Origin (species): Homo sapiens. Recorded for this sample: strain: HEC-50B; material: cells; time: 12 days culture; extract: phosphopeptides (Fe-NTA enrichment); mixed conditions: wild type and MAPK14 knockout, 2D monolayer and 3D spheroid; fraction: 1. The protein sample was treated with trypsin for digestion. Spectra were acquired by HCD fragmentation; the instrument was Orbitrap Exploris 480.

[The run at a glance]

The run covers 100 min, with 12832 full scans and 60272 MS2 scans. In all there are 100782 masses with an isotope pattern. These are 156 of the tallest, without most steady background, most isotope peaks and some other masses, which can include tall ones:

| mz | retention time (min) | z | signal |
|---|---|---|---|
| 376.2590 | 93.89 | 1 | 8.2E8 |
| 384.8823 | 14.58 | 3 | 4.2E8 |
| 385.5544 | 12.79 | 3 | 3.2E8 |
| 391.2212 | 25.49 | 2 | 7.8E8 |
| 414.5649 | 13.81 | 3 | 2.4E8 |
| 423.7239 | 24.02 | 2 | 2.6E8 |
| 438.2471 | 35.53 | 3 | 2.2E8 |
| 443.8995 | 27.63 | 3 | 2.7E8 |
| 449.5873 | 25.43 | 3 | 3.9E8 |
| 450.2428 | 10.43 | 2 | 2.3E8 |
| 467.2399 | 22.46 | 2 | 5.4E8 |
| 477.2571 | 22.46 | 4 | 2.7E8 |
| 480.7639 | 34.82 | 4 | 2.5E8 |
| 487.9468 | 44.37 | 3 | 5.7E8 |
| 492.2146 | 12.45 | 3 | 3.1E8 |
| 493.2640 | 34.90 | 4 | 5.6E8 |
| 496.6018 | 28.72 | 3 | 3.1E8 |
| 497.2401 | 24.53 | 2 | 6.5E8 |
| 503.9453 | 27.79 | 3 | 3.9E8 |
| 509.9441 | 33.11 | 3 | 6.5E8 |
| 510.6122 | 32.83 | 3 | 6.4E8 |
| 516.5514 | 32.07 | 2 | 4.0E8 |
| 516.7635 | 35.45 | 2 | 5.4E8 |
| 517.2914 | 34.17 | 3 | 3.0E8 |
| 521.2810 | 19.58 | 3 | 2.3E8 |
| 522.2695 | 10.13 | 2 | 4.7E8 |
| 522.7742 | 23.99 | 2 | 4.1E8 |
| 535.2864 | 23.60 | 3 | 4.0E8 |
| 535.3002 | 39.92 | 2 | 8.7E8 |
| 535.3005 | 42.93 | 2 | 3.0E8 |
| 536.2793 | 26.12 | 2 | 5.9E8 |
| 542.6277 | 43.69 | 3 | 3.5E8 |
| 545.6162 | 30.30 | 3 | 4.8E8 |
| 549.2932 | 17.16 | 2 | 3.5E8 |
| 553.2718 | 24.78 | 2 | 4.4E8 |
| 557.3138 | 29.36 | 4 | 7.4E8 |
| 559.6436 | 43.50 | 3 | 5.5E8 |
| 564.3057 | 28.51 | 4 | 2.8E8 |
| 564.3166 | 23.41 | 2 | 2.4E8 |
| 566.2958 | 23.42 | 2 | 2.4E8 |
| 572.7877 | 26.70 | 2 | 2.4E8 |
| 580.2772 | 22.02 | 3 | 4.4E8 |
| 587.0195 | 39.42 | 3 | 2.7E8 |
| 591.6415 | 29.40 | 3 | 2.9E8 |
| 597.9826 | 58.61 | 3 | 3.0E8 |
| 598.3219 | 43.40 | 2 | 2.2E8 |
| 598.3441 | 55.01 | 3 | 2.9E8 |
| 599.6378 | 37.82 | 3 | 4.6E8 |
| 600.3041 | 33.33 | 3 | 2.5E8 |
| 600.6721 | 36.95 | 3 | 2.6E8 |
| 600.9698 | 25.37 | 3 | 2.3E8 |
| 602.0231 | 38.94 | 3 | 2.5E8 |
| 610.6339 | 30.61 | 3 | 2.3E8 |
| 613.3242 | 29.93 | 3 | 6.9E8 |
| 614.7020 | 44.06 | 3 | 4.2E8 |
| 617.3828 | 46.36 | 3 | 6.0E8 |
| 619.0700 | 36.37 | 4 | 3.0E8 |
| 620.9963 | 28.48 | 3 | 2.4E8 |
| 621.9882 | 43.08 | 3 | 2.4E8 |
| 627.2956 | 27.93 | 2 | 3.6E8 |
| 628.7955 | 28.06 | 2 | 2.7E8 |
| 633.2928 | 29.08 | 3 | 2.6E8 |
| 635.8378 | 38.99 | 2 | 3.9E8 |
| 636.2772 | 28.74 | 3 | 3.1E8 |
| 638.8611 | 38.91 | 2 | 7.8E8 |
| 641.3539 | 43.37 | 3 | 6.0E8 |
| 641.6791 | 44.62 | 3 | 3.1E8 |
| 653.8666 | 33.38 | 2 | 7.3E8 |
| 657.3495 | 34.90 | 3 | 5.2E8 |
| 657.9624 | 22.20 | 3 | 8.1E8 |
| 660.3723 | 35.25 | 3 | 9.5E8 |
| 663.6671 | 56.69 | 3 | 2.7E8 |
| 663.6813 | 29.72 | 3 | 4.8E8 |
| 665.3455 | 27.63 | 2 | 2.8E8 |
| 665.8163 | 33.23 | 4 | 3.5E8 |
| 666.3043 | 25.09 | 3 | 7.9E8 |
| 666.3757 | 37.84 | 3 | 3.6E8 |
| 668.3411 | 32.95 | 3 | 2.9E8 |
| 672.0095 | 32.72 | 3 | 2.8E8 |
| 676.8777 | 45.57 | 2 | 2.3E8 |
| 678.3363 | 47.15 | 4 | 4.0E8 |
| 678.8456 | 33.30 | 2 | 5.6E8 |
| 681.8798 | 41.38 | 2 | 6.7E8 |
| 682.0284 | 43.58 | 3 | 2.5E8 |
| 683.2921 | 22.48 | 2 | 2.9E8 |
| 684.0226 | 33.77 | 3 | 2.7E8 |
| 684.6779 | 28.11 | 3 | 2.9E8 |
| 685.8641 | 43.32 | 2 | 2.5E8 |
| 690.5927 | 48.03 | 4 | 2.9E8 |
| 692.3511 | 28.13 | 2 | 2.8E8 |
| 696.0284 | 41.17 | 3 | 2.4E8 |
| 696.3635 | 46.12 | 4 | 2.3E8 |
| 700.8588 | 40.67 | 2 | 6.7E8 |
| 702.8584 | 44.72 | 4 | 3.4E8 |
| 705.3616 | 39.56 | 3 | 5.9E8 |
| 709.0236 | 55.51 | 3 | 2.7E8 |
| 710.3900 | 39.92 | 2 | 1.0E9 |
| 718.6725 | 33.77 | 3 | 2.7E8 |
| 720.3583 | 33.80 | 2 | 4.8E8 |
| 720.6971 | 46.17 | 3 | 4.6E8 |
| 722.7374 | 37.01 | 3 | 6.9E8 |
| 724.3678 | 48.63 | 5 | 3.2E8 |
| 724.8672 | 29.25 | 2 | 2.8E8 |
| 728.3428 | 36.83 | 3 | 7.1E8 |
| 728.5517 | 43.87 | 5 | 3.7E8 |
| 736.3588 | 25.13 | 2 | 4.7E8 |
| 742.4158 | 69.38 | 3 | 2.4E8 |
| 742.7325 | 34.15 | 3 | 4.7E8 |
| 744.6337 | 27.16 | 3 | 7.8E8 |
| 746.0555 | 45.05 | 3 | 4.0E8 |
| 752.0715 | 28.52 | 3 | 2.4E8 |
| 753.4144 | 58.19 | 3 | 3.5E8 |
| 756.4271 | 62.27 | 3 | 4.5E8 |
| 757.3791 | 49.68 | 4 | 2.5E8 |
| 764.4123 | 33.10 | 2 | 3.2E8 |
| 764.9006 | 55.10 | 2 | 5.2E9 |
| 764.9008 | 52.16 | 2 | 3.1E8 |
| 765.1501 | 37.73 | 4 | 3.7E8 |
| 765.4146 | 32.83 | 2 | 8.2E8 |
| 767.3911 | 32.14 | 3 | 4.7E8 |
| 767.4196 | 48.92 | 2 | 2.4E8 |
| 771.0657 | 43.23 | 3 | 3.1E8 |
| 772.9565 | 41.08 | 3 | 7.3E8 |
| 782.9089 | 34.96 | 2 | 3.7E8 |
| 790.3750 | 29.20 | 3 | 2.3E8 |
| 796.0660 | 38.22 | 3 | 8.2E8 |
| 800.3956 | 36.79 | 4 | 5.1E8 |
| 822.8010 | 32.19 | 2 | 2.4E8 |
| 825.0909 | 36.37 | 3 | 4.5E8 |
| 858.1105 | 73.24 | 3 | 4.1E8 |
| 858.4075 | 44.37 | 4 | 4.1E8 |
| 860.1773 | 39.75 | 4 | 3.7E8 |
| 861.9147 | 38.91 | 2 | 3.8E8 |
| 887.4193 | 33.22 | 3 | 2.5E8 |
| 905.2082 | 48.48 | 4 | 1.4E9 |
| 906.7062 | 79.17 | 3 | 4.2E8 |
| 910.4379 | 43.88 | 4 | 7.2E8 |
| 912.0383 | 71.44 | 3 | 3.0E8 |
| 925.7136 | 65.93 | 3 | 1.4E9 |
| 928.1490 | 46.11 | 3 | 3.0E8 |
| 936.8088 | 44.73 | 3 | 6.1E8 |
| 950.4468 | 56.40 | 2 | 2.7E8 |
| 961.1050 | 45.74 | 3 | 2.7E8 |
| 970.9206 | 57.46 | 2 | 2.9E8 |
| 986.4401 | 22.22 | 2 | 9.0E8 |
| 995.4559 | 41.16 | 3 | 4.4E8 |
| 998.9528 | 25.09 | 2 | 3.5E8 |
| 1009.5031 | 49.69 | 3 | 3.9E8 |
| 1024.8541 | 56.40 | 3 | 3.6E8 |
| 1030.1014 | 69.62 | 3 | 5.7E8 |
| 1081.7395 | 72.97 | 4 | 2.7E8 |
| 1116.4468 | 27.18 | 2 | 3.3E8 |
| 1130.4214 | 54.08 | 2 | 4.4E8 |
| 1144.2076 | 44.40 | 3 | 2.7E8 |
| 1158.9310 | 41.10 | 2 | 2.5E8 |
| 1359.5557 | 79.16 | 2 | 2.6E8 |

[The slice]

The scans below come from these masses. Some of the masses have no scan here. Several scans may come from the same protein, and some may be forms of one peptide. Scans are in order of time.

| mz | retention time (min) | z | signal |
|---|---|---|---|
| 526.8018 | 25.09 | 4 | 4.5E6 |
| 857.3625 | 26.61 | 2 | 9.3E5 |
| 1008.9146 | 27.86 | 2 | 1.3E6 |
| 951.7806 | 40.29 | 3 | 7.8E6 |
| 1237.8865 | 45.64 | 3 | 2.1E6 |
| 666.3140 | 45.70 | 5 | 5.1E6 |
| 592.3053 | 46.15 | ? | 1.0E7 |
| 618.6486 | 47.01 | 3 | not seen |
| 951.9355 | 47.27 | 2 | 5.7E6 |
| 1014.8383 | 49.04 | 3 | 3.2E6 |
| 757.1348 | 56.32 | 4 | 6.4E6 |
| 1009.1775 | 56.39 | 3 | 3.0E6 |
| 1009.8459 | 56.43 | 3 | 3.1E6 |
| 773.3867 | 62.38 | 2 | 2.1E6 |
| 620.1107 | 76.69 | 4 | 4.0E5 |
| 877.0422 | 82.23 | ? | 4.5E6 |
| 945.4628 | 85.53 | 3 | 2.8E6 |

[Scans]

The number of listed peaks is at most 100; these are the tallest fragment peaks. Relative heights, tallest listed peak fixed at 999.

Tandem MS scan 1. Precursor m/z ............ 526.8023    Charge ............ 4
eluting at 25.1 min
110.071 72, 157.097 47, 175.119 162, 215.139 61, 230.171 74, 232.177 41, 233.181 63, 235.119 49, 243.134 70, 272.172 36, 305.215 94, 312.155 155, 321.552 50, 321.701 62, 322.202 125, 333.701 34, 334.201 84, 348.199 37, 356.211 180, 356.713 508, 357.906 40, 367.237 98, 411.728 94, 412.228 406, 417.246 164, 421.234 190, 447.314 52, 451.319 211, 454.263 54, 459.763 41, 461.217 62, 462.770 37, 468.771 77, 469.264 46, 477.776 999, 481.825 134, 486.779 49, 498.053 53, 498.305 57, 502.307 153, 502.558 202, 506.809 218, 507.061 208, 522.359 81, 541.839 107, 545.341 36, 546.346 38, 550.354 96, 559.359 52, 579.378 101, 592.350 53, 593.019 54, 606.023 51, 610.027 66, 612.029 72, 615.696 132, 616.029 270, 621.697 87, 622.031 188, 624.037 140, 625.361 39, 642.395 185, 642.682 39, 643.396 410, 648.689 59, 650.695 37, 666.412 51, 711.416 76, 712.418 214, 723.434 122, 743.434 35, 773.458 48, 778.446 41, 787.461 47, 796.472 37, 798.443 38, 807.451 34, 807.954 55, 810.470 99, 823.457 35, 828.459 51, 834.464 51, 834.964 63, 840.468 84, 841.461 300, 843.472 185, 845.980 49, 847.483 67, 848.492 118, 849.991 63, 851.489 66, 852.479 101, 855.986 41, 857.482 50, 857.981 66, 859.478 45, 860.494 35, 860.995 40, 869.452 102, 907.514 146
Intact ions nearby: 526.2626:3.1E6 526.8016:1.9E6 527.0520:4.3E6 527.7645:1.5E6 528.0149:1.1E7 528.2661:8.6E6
Peak labels: y1 +K(tmtpro) 451.319 | y2 +A 522.359 | y3 +G 579.378 | y4 +S 666.412 | y5 +G 723.434 | y6 +S 810.470 | y7 +P 907.514 | y7 2+ 454.263 | b2 2+ +(tmtpro)-K(tmtpro)R 447.314 | b3-H3PO4 2+ 481.825 | b4-H3PO4 2+ 550.354 | b6-H3PO4 2+ 642.395 | b10-H3PO4 2+ 778.446 | precursor-H3PO4 4+ 502.307 | H immonium 110.071 | cleaved tag 305.215 | precursor-H3PO4 4+ 13C 502.558
Ranked matches:
1. (tmtpro)-K(tmtpro)RS(ph)HPSGSGAK(tmtpro) 90%

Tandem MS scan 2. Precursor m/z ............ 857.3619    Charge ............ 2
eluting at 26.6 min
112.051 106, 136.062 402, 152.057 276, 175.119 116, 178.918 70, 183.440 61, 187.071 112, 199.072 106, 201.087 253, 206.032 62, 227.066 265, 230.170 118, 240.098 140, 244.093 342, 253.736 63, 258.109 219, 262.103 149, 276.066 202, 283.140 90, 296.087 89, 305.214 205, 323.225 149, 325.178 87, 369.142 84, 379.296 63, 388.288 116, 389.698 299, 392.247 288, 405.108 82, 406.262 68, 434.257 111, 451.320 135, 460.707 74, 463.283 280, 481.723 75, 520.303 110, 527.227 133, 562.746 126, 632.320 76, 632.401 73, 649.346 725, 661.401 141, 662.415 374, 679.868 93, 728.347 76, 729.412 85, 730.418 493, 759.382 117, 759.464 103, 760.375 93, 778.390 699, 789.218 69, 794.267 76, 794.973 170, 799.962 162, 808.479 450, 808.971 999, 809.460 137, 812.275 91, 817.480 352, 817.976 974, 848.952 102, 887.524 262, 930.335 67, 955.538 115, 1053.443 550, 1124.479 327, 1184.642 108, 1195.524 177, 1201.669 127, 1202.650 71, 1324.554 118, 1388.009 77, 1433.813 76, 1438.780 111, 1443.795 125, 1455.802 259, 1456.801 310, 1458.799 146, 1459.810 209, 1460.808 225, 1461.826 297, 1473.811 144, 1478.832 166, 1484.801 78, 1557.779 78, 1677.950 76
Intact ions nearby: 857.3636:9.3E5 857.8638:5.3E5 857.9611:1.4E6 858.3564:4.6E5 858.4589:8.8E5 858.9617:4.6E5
Peak labels: y2 +EN 262.103 | b1 +(tmtpro)-S 392.247 | b2 +A 463.283 | b3 +G 520.303 | b4 +E 649.346 | b5 +E 778.390 | b7 +C(cam)D 1053.443 | b8 +A 1124.479 | b9 +A 1195.524 | b10 +E 1324.554 | y2-H2O 244.093 | b5-H2O 760.375 | int(AGE-H2O) 240.098 | int(AGE) 258.109 | int(EC(cam)D) 405.108 | cleaved tag 305.214
Ranked matches:
1. (tmtpro)-SAGEEC(cam)DAAEGAEN 99%

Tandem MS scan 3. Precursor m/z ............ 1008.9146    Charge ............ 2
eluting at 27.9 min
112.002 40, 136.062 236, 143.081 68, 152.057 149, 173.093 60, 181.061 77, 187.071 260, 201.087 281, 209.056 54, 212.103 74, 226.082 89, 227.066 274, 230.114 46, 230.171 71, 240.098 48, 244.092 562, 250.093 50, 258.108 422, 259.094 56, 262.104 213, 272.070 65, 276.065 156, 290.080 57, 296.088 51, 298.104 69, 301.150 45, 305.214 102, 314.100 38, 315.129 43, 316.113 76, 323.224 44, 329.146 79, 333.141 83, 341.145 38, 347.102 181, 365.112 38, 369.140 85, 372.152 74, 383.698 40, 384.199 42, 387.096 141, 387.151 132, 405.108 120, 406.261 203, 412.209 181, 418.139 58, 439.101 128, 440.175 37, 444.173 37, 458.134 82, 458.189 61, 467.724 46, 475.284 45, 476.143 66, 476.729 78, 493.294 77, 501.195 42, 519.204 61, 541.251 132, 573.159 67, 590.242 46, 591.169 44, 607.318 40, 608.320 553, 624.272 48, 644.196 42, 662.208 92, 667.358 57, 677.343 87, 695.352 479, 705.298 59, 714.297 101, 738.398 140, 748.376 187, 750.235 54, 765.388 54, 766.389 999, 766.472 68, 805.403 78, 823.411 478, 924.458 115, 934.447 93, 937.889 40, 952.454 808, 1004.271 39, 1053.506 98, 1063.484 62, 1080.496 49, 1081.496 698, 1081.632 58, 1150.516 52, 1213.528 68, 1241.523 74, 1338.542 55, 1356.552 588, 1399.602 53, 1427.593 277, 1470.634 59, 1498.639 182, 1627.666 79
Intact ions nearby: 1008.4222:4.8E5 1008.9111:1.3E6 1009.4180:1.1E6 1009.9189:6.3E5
Against scan 2, this peptide measures about 303.11 Da heavier. Shared peaks include scan 2's y2. Moved by the same mass: scan 2's b1 to 695.352 (b4 here), b2 to 766.389 (b5 here), b3 to 823.411 (b6 here), b4 to 952.454 (b7 here), b5 to 1081.496 (b8 here).
Peak labels: y2 +EN 262.104 | y3 +A 333.141 | y5 +EG 519.204 | y6 +A 590.242 | b1 +(tmtpro)-T 406.261 | b2 +S 493.294 | b3 +D 608.320 | b4 +S 695.352 | b5 +A 766.389 | b6 +G 823.411 | b7 +E 952.454 | b8 +E 1081.496 | b9 +C(cam) 1241.523 | b10 +D 1356.552 | b11 +A 1427.593 | b12 +A 1498.639 | b13 +E 1627.666 | y2-H2O 244.092 | y3-H2O 315.129 | y3-NH3 316.113 | y4-H2O 372.152 | y5-H2O 501.195 | b2-H2O 475.284 | b4-H2O 677.343 | b5-H2O 748.376 | b6-H2O 805.403 | b7-H2O 934.447 | b8-H2O 1063.484 | b10-H2O 1338.542 | a4 667.358 | a5 738.398 | a7 924.458 | a8 1053.506 | a9 1213.528 | a11 1399.602 | a12 1470.634 | int(AA) 143.081 | int(AE-CO) 173.093 | int(GE) 187.071 | int(AE) 201.087 | int(AGE-H2O) 240.098 | int(AGE) 258.108 | int(EE) 259.094 | int(EC(cam)-H2O) 272.070 | int(C(cam)D) 276.065 | int(EC(cam)) 290.080 | int(AAEG) 329.146 | int(C(cam)DA) 347.102 | int(EC(cam)D-H2O) 387.096 | int(AGEE) 387.151 | int(EC(cam)D) 405.108 | int(C(cam)DAA) 418.139 | int(GEEC(cam)) 476.143 | cleaved tag 305.214
Ranked matches:
1. (tmtpro)-TSDSAGEEC(cam)DAAEGAEN 99%

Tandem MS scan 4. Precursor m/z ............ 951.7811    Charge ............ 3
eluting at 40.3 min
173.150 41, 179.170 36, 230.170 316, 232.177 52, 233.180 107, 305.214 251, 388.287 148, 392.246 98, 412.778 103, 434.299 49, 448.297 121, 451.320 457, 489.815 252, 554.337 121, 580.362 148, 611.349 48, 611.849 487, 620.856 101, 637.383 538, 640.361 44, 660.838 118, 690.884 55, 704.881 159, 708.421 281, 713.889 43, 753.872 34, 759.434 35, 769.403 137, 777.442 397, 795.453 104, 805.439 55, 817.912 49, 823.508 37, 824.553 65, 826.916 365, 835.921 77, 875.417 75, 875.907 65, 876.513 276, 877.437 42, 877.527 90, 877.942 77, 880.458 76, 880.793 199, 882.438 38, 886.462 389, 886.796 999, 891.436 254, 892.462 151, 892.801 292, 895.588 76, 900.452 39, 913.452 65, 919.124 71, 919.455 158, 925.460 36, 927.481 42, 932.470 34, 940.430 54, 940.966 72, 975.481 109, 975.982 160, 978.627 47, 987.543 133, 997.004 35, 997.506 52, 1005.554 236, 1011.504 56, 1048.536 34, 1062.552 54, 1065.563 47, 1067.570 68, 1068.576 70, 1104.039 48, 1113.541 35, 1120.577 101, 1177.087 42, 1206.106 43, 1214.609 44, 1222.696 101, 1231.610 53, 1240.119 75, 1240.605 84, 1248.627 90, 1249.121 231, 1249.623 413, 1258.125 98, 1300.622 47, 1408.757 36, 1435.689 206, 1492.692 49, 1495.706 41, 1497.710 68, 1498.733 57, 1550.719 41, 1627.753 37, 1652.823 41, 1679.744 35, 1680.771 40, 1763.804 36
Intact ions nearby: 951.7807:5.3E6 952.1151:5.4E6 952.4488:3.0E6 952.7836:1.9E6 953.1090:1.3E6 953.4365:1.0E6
Peak labels: y1 +K(tmtpro) 451.320 | y2 +E 580.362 | y3 +G 637.383 | y4 +A 708.421 | y5 +S(ph) 875.417 | b1 +(tmtpro)-S 392.246 | b2 +K(tmtpro) 824.553 | b2 2+ 412.778 | b3 +A 895.588 | b3 2+ 448.297 | b6 2+ +T(ph)ED 660.838 | b8 2+ +GE 753.872 | b10 2+ +ED 875.907 | b11 2+ +E 940.430 | y5-H3PO4 777.442 | y6-H3PO4 876.513 | y7-H3PO4 1005.554 | y8-H3PO4 1120.577 | y9-H3PO4 1249.623 | y11-H3PO4 1435.689 | y12-H3PO4 1550.719 | y13-H3PO4 1679.744 | b4-H3PO4 978.627 | b4-H3PO4 2+ 489.815 | b5-H3PO4 2+ 554.337 | b6-H3PO4 1222.696 | b6-H3PO4 2+ 611.849 | b7-H3PO4 2+ 640.361 | b8-H3PO4 1408.757 | b8-H3PO4 2+ 704.881 | b9-H3PO4 2+ 769.403 | b10-H3PO4 1652.823 | b10-H3PO4 2+ 826.916 | b11-H3PO4 2+ 891.436 | b12-H3PO4 2+ 940.966 | precursor-H3PO4 3+ 919.124 | cleaved tag 305.214 | precursor-H3PO4 3+ 13C 919.455
Ranked matches:
1. (tmtpro)-SK(tmtpro)AT(ph)EDGEEDEVS(ph)AGEK(tmtpro) 99%

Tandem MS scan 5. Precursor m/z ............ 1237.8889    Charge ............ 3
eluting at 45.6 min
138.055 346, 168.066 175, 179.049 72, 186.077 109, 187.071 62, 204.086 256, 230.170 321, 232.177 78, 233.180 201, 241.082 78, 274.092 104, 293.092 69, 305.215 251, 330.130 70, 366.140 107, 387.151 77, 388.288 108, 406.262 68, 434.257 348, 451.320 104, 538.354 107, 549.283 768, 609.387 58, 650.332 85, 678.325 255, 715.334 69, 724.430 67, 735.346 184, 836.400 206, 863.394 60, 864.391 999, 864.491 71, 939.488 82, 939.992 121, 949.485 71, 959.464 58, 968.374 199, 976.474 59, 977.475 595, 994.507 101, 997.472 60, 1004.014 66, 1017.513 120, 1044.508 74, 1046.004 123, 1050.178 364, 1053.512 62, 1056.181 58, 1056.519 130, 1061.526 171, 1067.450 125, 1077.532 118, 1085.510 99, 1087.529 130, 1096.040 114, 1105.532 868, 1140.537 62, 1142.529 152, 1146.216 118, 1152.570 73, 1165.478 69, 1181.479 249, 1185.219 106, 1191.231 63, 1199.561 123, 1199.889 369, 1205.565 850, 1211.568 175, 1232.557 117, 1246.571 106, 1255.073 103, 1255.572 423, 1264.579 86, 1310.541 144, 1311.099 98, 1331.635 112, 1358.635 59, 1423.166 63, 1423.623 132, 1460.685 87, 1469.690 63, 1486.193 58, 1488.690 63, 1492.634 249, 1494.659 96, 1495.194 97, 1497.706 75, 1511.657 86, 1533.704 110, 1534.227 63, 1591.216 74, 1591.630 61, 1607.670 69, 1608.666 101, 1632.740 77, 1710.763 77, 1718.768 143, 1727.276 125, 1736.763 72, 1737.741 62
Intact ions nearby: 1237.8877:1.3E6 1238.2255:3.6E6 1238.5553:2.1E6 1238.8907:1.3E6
Peak labels: y1 +C(cam) 179.049 | y2 +N 293.092 | y8 968.374 | y9 +V 1067.450 | y10 +N 1181.479 | y11 +E 1310.541 | y12 +I 1423.623 | b1 +(tmtpro)-E 434.257 | b2 +D 549.283 | b3 +E 678.325 | b4 +G 735.346 | b5 +E 864.391 | b6 +I 977.475 | b7 +Q 1105.532 | b9 +PE 1331.635 | b11 2+ +NK(tmtpro) 939.488 | b12 2+ +E 1004.014 | b13 2+ +D 1061.526 | y13-H3PO4 1492.634 | y14-H3PO4 1607.670 | y19-H3PO4 2+ 1255.073 | b6-H2O 959.464 | b7-H2O 1087.529 | b14-H3PO4 2+ 1096.040 | b15-H3PO4 2+ 1152.570 | a1 406.262 | a3 650.332 | a5 836.400 | a6 949.485 | a7 1077.532 | int(EG) 187.071 | int(PENK(tmtpro)ED) 1017.513 | cleaved tag 305.215 | b11 2+ 13C 939.992 | y14-H3PO4 13C 1608.666
Ranked matches:
1. (tmtpro)-EDEGEIQPENK(tmtpro)EDS(ph)IENVRETDSSNC(cam) 99%

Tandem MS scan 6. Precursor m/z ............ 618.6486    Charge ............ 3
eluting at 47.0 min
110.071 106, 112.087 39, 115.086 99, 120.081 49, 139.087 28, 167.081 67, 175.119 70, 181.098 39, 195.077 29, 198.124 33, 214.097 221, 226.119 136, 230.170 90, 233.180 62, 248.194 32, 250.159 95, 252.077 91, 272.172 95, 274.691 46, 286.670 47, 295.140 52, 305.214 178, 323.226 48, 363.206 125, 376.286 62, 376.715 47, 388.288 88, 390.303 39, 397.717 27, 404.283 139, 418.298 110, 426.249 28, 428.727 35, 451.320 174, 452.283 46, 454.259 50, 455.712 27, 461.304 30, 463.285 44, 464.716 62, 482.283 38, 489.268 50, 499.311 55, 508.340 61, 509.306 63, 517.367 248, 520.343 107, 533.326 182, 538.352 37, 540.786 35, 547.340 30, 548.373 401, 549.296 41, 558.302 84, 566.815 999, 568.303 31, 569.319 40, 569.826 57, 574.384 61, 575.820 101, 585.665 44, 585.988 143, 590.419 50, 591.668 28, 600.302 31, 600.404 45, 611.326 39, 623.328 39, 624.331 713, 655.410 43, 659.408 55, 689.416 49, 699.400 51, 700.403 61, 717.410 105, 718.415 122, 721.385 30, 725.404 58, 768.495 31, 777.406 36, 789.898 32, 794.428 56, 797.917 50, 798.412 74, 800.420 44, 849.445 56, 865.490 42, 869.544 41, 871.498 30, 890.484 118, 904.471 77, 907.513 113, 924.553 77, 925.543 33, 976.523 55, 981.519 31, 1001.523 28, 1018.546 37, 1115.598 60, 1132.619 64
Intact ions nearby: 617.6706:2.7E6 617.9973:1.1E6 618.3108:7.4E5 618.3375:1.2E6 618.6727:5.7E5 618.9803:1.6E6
Peak labels: y1 +R 175.119 | y2 +P 272.172 | y4 +AR 499.311 | y4 2+ 250.159 | y6 +PE 725.404 | y6 2+ 363.206 | b1 +(tmtpro)-F 452.283 | b2 +G 509.306 | b3 +D 624.331 | b4 +P 721.385 | b5 +Q 849.445 | y4-NH3 482.283 | y5-NH3 611.326 | y7-H3PO4 794.428 | y7-H3PO4 2+ 397.717 | y8-H3PO4 907.513 | y8-H3PO4 2+ 454.259 | y10-H3PO4 1132.619 | y10-H3PO4 2+ 566.815 | precursor-H3PO4 3+ 585.988 | R-NH3 immonium 112.087 | F immonium 120.081 | cleaved tag 305.214
Ranked matches:
1. (tmtpro)-FGDPQLS(ph)PEARPR 99%

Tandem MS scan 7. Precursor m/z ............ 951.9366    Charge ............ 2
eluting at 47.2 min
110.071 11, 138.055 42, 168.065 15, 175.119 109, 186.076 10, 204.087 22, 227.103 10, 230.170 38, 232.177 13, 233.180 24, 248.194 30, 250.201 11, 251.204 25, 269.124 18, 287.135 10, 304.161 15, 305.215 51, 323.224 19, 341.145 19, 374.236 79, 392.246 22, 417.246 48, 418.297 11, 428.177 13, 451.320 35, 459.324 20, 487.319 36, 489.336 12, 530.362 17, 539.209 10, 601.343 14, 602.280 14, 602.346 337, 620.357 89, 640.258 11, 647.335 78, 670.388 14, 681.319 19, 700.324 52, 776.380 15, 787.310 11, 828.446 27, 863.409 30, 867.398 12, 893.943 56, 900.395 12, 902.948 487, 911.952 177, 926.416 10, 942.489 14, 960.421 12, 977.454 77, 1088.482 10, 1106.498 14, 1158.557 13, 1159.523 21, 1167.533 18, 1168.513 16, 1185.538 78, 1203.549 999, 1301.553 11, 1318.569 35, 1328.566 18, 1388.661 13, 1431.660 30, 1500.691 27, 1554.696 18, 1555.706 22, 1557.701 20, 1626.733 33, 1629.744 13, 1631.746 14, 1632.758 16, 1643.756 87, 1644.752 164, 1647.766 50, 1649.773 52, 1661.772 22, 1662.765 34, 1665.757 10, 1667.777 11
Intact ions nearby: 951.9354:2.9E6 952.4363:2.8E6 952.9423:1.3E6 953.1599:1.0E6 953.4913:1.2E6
Peak labels: y1 +R 175.119 | y2 +E 304.161 | y3 +L 417.246 | y5 +TE 647.335 | y6 +E 776.380 | y7 +S 863.409 | y8 +N 977.454 | y9 +E 1106.498 | y10 +P 1203.549 | y10 2+ 602.280 | y11 +D 1318.569 | y12 +L 1431.660 | b3 +(tmtpro)-S(ph)LD 700.324 | b5 +PE 926.416 | y2-NH3 287.135 | y8-NH3 960.421 | y9-H2O 1088.482 | y10-H2O 1185.538 | y11-NH3 1301.553 | b2-H3PO4 487.319 | b3-H3PO4 602.346 | b5-H3PO4 828.446 | b6-H3PO4 942.489 | b8-H3PO4 1158.557 | b10-H3PO4 1388.661 | precursor-H3PO4 2+ 902.948 | int(PE) 227.103 | int(PEN) 341.145 | int(PENS) 428.177 | cleaved tag 305.215
Ranked matches:
1. (tmtpro)-S(ph)LDPENSETELER 99%

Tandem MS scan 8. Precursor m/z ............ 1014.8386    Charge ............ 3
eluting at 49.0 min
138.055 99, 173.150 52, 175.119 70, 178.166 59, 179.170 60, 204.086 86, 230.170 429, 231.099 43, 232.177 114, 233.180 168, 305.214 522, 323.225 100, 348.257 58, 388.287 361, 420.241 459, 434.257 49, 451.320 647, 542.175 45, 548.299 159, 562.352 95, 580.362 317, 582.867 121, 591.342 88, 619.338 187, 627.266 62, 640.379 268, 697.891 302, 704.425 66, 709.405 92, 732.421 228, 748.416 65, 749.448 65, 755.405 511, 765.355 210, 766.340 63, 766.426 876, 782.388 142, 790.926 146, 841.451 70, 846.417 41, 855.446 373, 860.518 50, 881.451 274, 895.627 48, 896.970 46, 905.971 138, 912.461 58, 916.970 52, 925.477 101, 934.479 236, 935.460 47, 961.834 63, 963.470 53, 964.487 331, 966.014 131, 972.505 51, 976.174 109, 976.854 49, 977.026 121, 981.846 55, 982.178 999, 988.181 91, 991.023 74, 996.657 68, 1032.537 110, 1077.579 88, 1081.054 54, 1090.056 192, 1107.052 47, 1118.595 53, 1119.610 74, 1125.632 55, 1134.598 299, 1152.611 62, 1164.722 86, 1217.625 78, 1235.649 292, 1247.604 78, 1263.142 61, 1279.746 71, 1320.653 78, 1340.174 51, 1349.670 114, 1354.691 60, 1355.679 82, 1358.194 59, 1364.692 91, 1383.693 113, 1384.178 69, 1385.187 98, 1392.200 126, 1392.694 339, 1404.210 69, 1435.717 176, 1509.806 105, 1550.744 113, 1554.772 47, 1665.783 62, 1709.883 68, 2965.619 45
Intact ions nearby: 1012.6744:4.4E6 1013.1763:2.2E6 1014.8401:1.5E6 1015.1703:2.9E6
Peak labels: y1 +K(tmtpro) 451.320 | y2 +E 580.362 | y3 +E 709.405 | y4 +G 766.426 | y5 +D 881.451 | b1 +(tmtpro)-D 420.241 | b2 +Q 548.299 | b3 +A 619.338 | b4 +L 732.421 | b5 +K(tmtpro) 1164.722 | b5 2+ 582.867 | b6 +D 1279.746 | b6 2+ 640.379 | b7 2+ +D 697.891 | b8 +D 1509.806 | b8 2+ 755.405 | b9 2+ +A 790.926 | b10 +E 1709.883 | b10 2+ 855.446 | b11 2+ +T 905.971 | b12 2+ +G 934.479 | b13 2+ +L 991.023 | y2-H2O 562.352 | y4-H2O 748.416 | y6-H3PO4 964.487 | y7-H3PO4 1077.579 | y8-H3PO4 1134.598 | y9-H3PO4 1235.649 | y10-H3PO4 1364.692 | y11-H3PO4 1435.717 | y12-H3PO4 1550.744 | y13-H3PO4 1665.783 | y15-H3PO4 2+ 1107.052 | y18-H3PO4 2+ 1263.142 | b11-H2O 2+ 896.970 | b12-H2O 2+ 925.477 | b14-H3PO4 2+ 1032.537 | b15-H3PO4 2+ 1090.056 | b18-H3PO4 2+ 1247.604 | a3 591.342 | a4 704.425 | precursor-H3PO4 3+ 982.178 | int(ET) 231.099 | cleaved tag 305.214
Ranked matches:
1. (tmtpro)-DQALK(tmtpro)DDDAETGLT(ph)DGEEK(tmtpro) 99%

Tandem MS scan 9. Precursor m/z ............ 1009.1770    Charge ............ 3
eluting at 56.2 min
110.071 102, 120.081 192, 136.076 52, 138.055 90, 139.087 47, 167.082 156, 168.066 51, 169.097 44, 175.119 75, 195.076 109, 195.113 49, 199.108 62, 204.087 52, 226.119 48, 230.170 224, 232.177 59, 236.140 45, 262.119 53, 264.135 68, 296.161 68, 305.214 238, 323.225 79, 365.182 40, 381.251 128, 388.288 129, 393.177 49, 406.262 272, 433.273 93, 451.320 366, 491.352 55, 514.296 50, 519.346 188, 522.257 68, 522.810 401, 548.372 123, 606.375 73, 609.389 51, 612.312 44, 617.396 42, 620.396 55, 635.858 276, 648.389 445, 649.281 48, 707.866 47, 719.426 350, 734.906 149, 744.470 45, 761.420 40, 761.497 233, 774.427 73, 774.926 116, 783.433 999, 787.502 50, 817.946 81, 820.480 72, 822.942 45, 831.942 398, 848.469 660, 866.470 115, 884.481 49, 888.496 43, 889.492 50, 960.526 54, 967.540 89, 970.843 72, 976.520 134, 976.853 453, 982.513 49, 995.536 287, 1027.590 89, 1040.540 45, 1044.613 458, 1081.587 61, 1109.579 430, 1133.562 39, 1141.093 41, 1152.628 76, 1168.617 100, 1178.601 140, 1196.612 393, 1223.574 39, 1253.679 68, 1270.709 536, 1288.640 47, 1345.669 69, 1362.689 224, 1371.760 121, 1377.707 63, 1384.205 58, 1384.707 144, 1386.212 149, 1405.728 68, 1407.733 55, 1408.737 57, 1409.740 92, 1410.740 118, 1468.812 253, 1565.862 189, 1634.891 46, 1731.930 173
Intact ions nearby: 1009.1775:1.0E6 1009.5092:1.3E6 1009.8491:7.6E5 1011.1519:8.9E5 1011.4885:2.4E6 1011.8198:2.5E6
Peak labels: y1 +K(tmtpro) 451.320 | y4 +GPR 761.497 | y4 2+ 381.251 | y7 +PGE 1044.613 | y7 2+ 522.810 | y9 +PE 1270.709 | y9 2+ 635.858 | y10 +T 1371.760 | y11 +P 1468.812 | y11 2+ 734.906 | y12 +P 1565.862 | y12 2+ 783.433 | b1 +(tmtpro)-T 406.262 | b2 +L 519.346 | b3 +E 648.389 | b4 +A 719.426 | b5 +E 848.469 | b6 +F 995.536 | b7 +N 1109.579 | b8 +S 1196.612 | y4-NH3 744.470 | y7-NH3 1027.590 | y7-NH3 2+ 514.296 | y9-NH3 1253.679 | y12-H2O 2+ 774.427 | y12-NH3 2+ 774.926 | y13-H3PO4 1634.891 | y13-H3PO4 2+ 817.946 | y14-H3PO4 1731.930 | y14-H3PO4 2+ 866.470 | y17-H3PO4 2+ 1040.540 | b8-H2O 1178.601 | b10-H3PO4 1362.689 | a2 491.352 | a3 620.396 | a5 820.480 | a6 967.540 | a7 1081.587 | a8 1168.617 | precursor-H3PO4 3+ 976.520 | int(PP) 195.113 | int(PT) 199.108 | int(FN) 262.119 | int(PPT) 296.161 | int(PPTPE) 522.257 | F immonium 120.081 | cleaved tag 305.214 | precursor-H3PO4 3+ 13C 976.853
Ranked matches:
1. (tmtpro)-TLEAEFNSPS(ph)PPTPEPGEGPRK(tmtpro) 99%

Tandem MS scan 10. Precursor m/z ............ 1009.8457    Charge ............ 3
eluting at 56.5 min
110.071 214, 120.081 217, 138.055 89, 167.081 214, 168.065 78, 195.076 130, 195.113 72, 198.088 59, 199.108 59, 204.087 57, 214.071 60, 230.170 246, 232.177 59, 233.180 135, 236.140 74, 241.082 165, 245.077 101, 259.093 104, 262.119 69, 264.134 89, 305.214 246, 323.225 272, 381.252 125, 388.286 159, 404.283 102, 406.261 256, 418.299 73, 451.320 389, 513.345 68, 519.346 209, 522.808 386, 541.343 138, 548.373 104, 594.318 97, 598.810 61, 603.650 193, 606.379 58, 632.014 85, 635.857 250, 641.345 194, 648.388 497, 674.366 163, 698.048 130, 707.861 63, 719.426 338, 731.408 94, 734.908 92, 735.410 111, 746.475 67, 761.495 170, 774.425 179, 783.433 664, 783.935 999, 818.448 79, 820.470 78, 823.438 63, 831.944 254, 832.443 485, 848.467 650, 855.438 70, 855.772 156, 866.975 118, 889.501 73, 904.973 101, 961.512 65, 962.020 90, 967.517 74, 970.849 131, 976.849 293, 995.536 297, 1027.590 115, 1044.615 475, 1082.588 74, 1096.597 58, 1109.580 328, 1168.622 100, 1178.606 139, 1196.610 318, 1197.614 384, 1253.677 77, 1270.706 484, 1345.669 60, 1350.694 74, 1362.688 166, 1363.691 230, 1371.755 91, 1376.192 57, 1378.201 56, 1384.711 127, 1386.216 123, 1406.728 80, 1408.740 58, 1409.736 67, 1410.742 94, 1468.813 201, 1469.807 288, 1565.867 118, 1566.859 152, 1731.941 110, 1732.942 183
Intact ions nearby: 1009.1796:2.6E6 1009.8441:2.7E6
Peak labels: y1 +K(tmtpro) 451.320 | y4 +GPR 761.495 | y4 2+ 381.252 | y7 +PGE 1044.615 | y7 2+ 522.808 | y9 +PE 1270.706 | y9 2+ 635.857 | y10 +T 1371.755 | y11 +P 1468.813 | y11 2+ 734.908 | y12 +P 1565.867 | y12 2+ 783.433 | b1 +(tmtpro)-T 406.261 | b2 +L 519.346 | b3 +E 648.388 | b4 +A 719.426 | b5 +E 848.467 | b6 +F 995.536 | b7 +N 1109.580 | b8 +S 1196.610 | y7-NH3 1027.590 | y9-NH3 1253.677 | y12-H2O 2+ 774.425 | y14-H3PO4 1731.941 | b8-H2O 1178.606 | b10-H3PO4 1362.688 | a5 820.470 | a8 1168.622 | int(PP) 195.113 | int(PT) 199.108 | int(FN) 262.119 | F immonium 120.081 | cleaved tag 305.214 | y11 2+ 13C 735.410 | y12 2+ 13C 783.935 | b8 13C 1197.614 | b10-H3PO4 13C 1363.691 | y11 13C 1469.807 | y12 13C 1566.859 | y14-H3PO4 13C 1732.942
Ranked matches:
1. (tmtpro)-TLEAEFNSPS(ph)PPTPEPGEGPRK(tmtpro) via the M+2 peak 98%

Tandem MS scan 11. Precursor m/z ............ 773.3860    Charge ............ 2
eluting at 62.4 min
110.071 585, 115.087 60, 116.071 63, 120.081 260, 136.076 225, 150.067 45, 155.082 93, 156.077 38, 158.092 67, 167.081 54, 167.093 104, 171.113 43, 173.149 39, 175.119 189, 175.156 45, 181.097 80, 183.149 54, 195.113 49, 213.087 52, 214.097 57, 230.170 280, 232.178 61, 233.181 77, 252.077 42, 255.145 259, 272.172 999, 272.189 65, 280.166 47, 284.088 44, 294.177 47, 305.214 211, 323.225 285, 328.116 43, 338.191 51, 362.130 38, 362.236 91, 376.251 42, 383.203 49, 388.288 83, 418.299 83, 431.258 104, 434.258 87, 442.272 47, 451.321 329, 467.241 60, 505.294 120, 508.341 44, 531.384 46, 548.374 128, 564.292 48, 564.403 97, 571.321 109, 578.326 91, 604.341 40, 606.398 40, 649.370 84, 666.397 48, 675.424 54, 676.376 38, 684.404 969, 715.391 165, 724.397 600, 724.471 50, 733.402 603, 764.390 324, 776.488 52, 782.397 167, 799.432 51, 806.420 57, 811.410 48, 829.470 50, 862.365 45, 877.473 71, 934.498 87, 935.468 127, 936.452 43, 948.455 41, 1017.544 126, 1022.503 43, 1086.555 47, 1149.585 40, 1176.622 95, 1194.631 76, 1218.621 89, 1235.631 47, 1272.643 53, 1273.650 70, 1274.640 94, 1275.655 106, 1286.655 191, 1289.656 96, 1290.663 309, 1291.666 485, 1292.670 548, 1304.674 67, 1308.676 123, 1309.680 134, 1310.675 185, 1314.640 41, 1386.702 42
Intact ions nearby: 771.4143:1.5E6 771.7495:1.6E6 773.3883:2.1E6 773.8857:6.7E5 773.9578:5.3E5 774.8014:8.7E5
Peak labels: y1 +R 175.119 | y2 +P 272.172 | y5 +GLE 571.321 | y6 +L 684.404 | y7 +D 799.432 | y9 +FA 1017.544 | b1 +(tmtpro)-G 362.236 | b5 862.365 | y1-NH3 158.092 | y2-NH3 255.145 | y3-H2O 383.203 | y6-H2O 666.397 | y10-H3PO4 1086.555 | b2-H3PO4 431.258 | b3-H3PO4 578.326 | b6-H3PO4 877.473 | b7-H3PO4 934.498 | b9-H3PO4 1176.622 | precursor-H3PO4 2+ 724.397 | F immonium 120.081 | cleaved tag 305.214
Ranked matches:
1. (tmtpro)-GS(ph)FADLGLEPR 99%

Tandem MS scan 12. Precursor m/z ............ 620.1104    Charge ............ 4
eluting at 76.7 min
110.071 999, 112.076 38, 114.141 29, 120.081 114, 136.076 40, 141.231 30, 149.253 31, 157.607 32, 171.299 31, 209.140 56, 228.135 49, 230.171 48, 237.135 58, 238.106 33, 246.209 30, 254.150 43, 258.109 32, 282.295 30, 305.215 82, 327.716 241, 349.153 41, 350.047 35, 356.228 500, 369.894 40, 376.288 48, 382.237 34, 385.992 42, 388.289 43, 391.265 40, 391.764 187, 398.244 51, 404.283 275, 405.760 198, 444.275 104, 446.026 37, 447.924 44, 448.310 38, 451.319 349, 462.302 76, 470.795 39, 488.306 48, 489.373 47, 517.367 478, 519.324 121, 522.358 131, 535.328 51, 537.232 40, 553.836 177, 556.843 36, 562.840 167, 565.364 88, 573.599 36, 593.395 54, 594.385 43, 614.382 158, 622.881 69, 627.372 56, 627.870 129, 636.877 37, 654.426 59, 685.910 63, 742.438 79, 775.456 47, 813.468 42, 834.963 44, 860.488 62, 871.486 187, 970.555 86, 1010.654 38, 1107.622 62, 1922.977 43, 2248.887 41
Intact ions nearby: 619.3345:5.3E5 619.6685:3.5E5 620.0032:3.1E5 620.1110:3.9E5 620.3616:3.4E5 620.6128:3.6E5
Peak labels: y1 +K(tmtpro) 451.319 | y2 +Y 614.382 | y3 +Q 742.438 | y4 +E 871.486 | y5 +V 970.555 | y6 +H 1107.622 | b1 +(tmtpro)-V 404.283 | b2 +I 517.367 | b3 +H 654.426 | b3 2+ 327.716 | b4 2+ +G 356.228 | b5 2+ +V 405.760 | b6 2+ +I 462.302 | b7 2+ +N 519.324 | b8 2+ +S 562.840 | b10 2+ +FV 685.910 | b8-H2O 2+ 553.836 | b9-H2O 2+ 627.372 | a1 376.288 | a2 489.373 | int(VH-CO) 209.140 | int(IN) 228.135 | int(VH) 237.135 | int(EQ) 258.109 | int(NSF) 349.153 | H immonium 110.071 | F immonium 120.081 | Y immonium 136.076 | cleaved tag 305.215
Ranked matches:
1. (tmtpro)-VIHGVINSFVHVEQYK(tmtpro) 99%

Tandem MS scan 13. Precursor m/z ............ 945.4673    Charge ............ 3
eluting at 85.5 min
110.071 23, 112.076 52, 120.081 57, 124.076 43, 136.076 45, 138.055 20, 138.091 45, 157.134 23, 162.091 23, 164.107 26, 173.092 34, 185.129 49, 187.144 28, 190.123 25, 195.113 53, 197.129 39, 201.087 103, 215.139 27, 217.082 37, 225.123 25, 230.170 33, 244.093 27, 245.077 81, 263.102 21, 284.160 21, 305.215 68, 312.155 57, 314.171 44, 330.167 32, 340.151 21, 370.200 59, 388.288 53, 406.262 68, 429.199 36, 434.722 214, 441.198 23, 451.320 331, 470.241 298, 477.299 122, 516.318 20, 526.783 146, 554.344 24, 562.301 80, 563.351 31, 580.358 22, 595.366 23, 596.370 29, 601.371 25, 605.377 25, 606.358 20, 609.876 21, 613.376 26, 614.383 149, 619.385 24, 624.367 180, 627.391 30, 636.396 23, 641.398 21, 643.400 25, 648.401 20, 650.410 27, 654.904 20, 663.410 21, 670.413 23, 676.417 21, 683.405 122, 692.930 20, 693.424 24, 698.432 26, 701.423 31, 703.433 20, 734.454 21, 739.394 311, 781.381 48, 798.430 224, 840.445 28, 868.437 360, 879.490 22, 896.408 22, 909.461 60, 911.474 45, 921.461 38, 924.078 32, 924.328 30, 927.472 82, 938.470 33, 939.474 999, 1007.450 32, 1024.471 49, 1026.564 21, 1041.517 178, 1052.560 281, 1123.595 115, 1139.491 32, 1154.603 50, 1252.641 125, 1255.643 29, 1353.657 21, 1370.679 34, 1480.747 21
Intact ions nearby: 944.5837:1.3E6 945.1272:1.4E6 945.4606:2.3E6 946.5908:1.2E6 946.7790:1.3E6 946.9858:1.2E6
Peak labels: y1 +K(tmtpro) 451.320 | y2 +Y 614.383 | y3 +S(ph) 781.381 | y4 +D 896.408 | y6 +NE 1139.491 | b1 +(tmtpro)-T 406.262 | b2 +A 477.299 | b3 +F 624.367 | b4 +D 739.394 | b5 +E 868.437 | b6 +A 939.474 | b7 +I 1052.560 | b8 +A 1123.595 | b9 +E 1252.641 | b11 +LD 1480.747 | y3-H3PO4 683.405 | y4-H3PO4 798.430 | y5-H3PO4 927.472 | y6-H3PO4 1041.517 | y7-H3PO4 1154.603 | y8-H3PO4 1255.643 | y9-H3PO4 1370.679 | b3-H2O 606.358 | b6-H2O 921.461 | a3 596.370 | a5 840.445 | a6 911.474 | int(AI-CO) 157.134 | int(EA-CO) 173.092 | int(AI) 185.129 | int(TL-CO) 187.144 | int(TL-H2O) 197.129 | int(EA) 201.087 | int(TL) 215.139 | int(DT) 217.082 | int(NE) 244.093 | int(DE) 245.077 | int(FD) 263.102 | int(LDT-H2O) 312.155 | int(EAI) 314.171 | int(LDT) 330.167 | int(DEAI) 429.199 | F immonium 120.081 | Y immonium 136.076 | cleaved tag 305.215
Ranked matches:
1. (tmtpro)-TAFDEAIAELDTLNEDS(ph)YK(tmtpro) via the M+1 peak 99%

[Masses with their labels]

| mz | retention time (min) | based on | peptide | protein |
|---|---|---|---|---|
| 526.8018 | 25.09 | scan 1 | (tmtpro)-K(tmtpro)RS(ph)HPSGSGAK(tmtpro) | SHTN1 |
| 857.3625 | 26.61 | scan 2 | (tmtpro)-SAGEEC(cam)DAAEGAEN | YWHAQ |
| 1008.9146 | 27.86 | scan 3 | (tmtpro)-TSDSAGEEC(cam)DAAEGAEN | YWHAQ |
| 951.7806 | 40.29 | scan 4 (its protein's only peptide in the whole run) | (tmtpro)-SK(tmtpro)AT(ph)EDGEEDEVS(ph)AGEK(tmtpro) | FANCD2 (rests on one peptide) |
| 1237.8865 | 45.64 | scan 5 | (tmtpro)-EDEGEIQPENK(tmtpro)EDS(ph)IENVRETDSSNC(cam) | SHTN1 |
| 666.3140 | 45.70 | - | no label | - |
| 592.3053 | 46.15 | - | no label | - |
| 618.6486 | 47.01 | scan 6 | (tmtpro)-FGDPQLS(ph)PEARPR | a variant or close relative of SVIL |
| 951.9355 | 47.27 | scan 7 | (tmtpro)-S(ph)LDPENSETELER | SHTN1 |
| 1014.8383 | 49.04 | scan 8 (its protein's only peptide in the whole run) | (tmtpro)-DQALK(tmtpro)DDDAETGLT(ph)DGEEK(tmtpro) | SYT1 (rests on one peptide) |
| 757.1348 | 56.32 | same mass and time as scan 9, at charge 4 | (tmtpro)-TLEAEFNSPS(ph)PPTPEPGEGPRK(tmtpro) | SHTN1 |
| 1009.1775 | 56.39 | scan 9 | (tmtpro)-TLEAEFNSPS(ph)PPTPEPGEGPRK(tmtpro) | SHTN1 |
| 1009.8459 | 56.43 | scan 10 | (tmtpro)-TLEAEFNSPS(ph)PPTPEPGEGPRK(tmtpro) via the M+2 peak | SHTN1 |
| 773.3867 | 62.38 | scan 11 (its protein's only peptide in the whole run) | (tmtpro)-GS(ph)FADLGLEPR | DDX28 (rests on one peptide) |
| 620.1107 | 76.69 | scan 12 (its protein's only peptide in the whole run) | (tmtpro)-VIHGVINSFVHVEQYK(tmtpro) | CUL2 (rests on one peptide) |
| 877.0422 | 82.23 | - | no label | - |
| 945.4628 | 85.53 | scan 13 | (tmtpro)-TAFDEAIAELDTLNEDS(ph)YK(tmtpro) via the M+1 peak | YWHAQ |

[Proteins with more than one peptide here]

- Scans 1, 5, 7, 9 and 10: 4 peptides of Shootin-1 (SHTN1, A0MZ66). These scans cover residues 379-389, 467-479, 525-546 and 606-631 of its 631 residues.
- Scans 2, 3 and 13: 3 peptides of 14-3-3 protein theta (YWHAQ, P27348). These scans cover residues 194-212 and 229-245 of its 245 residues.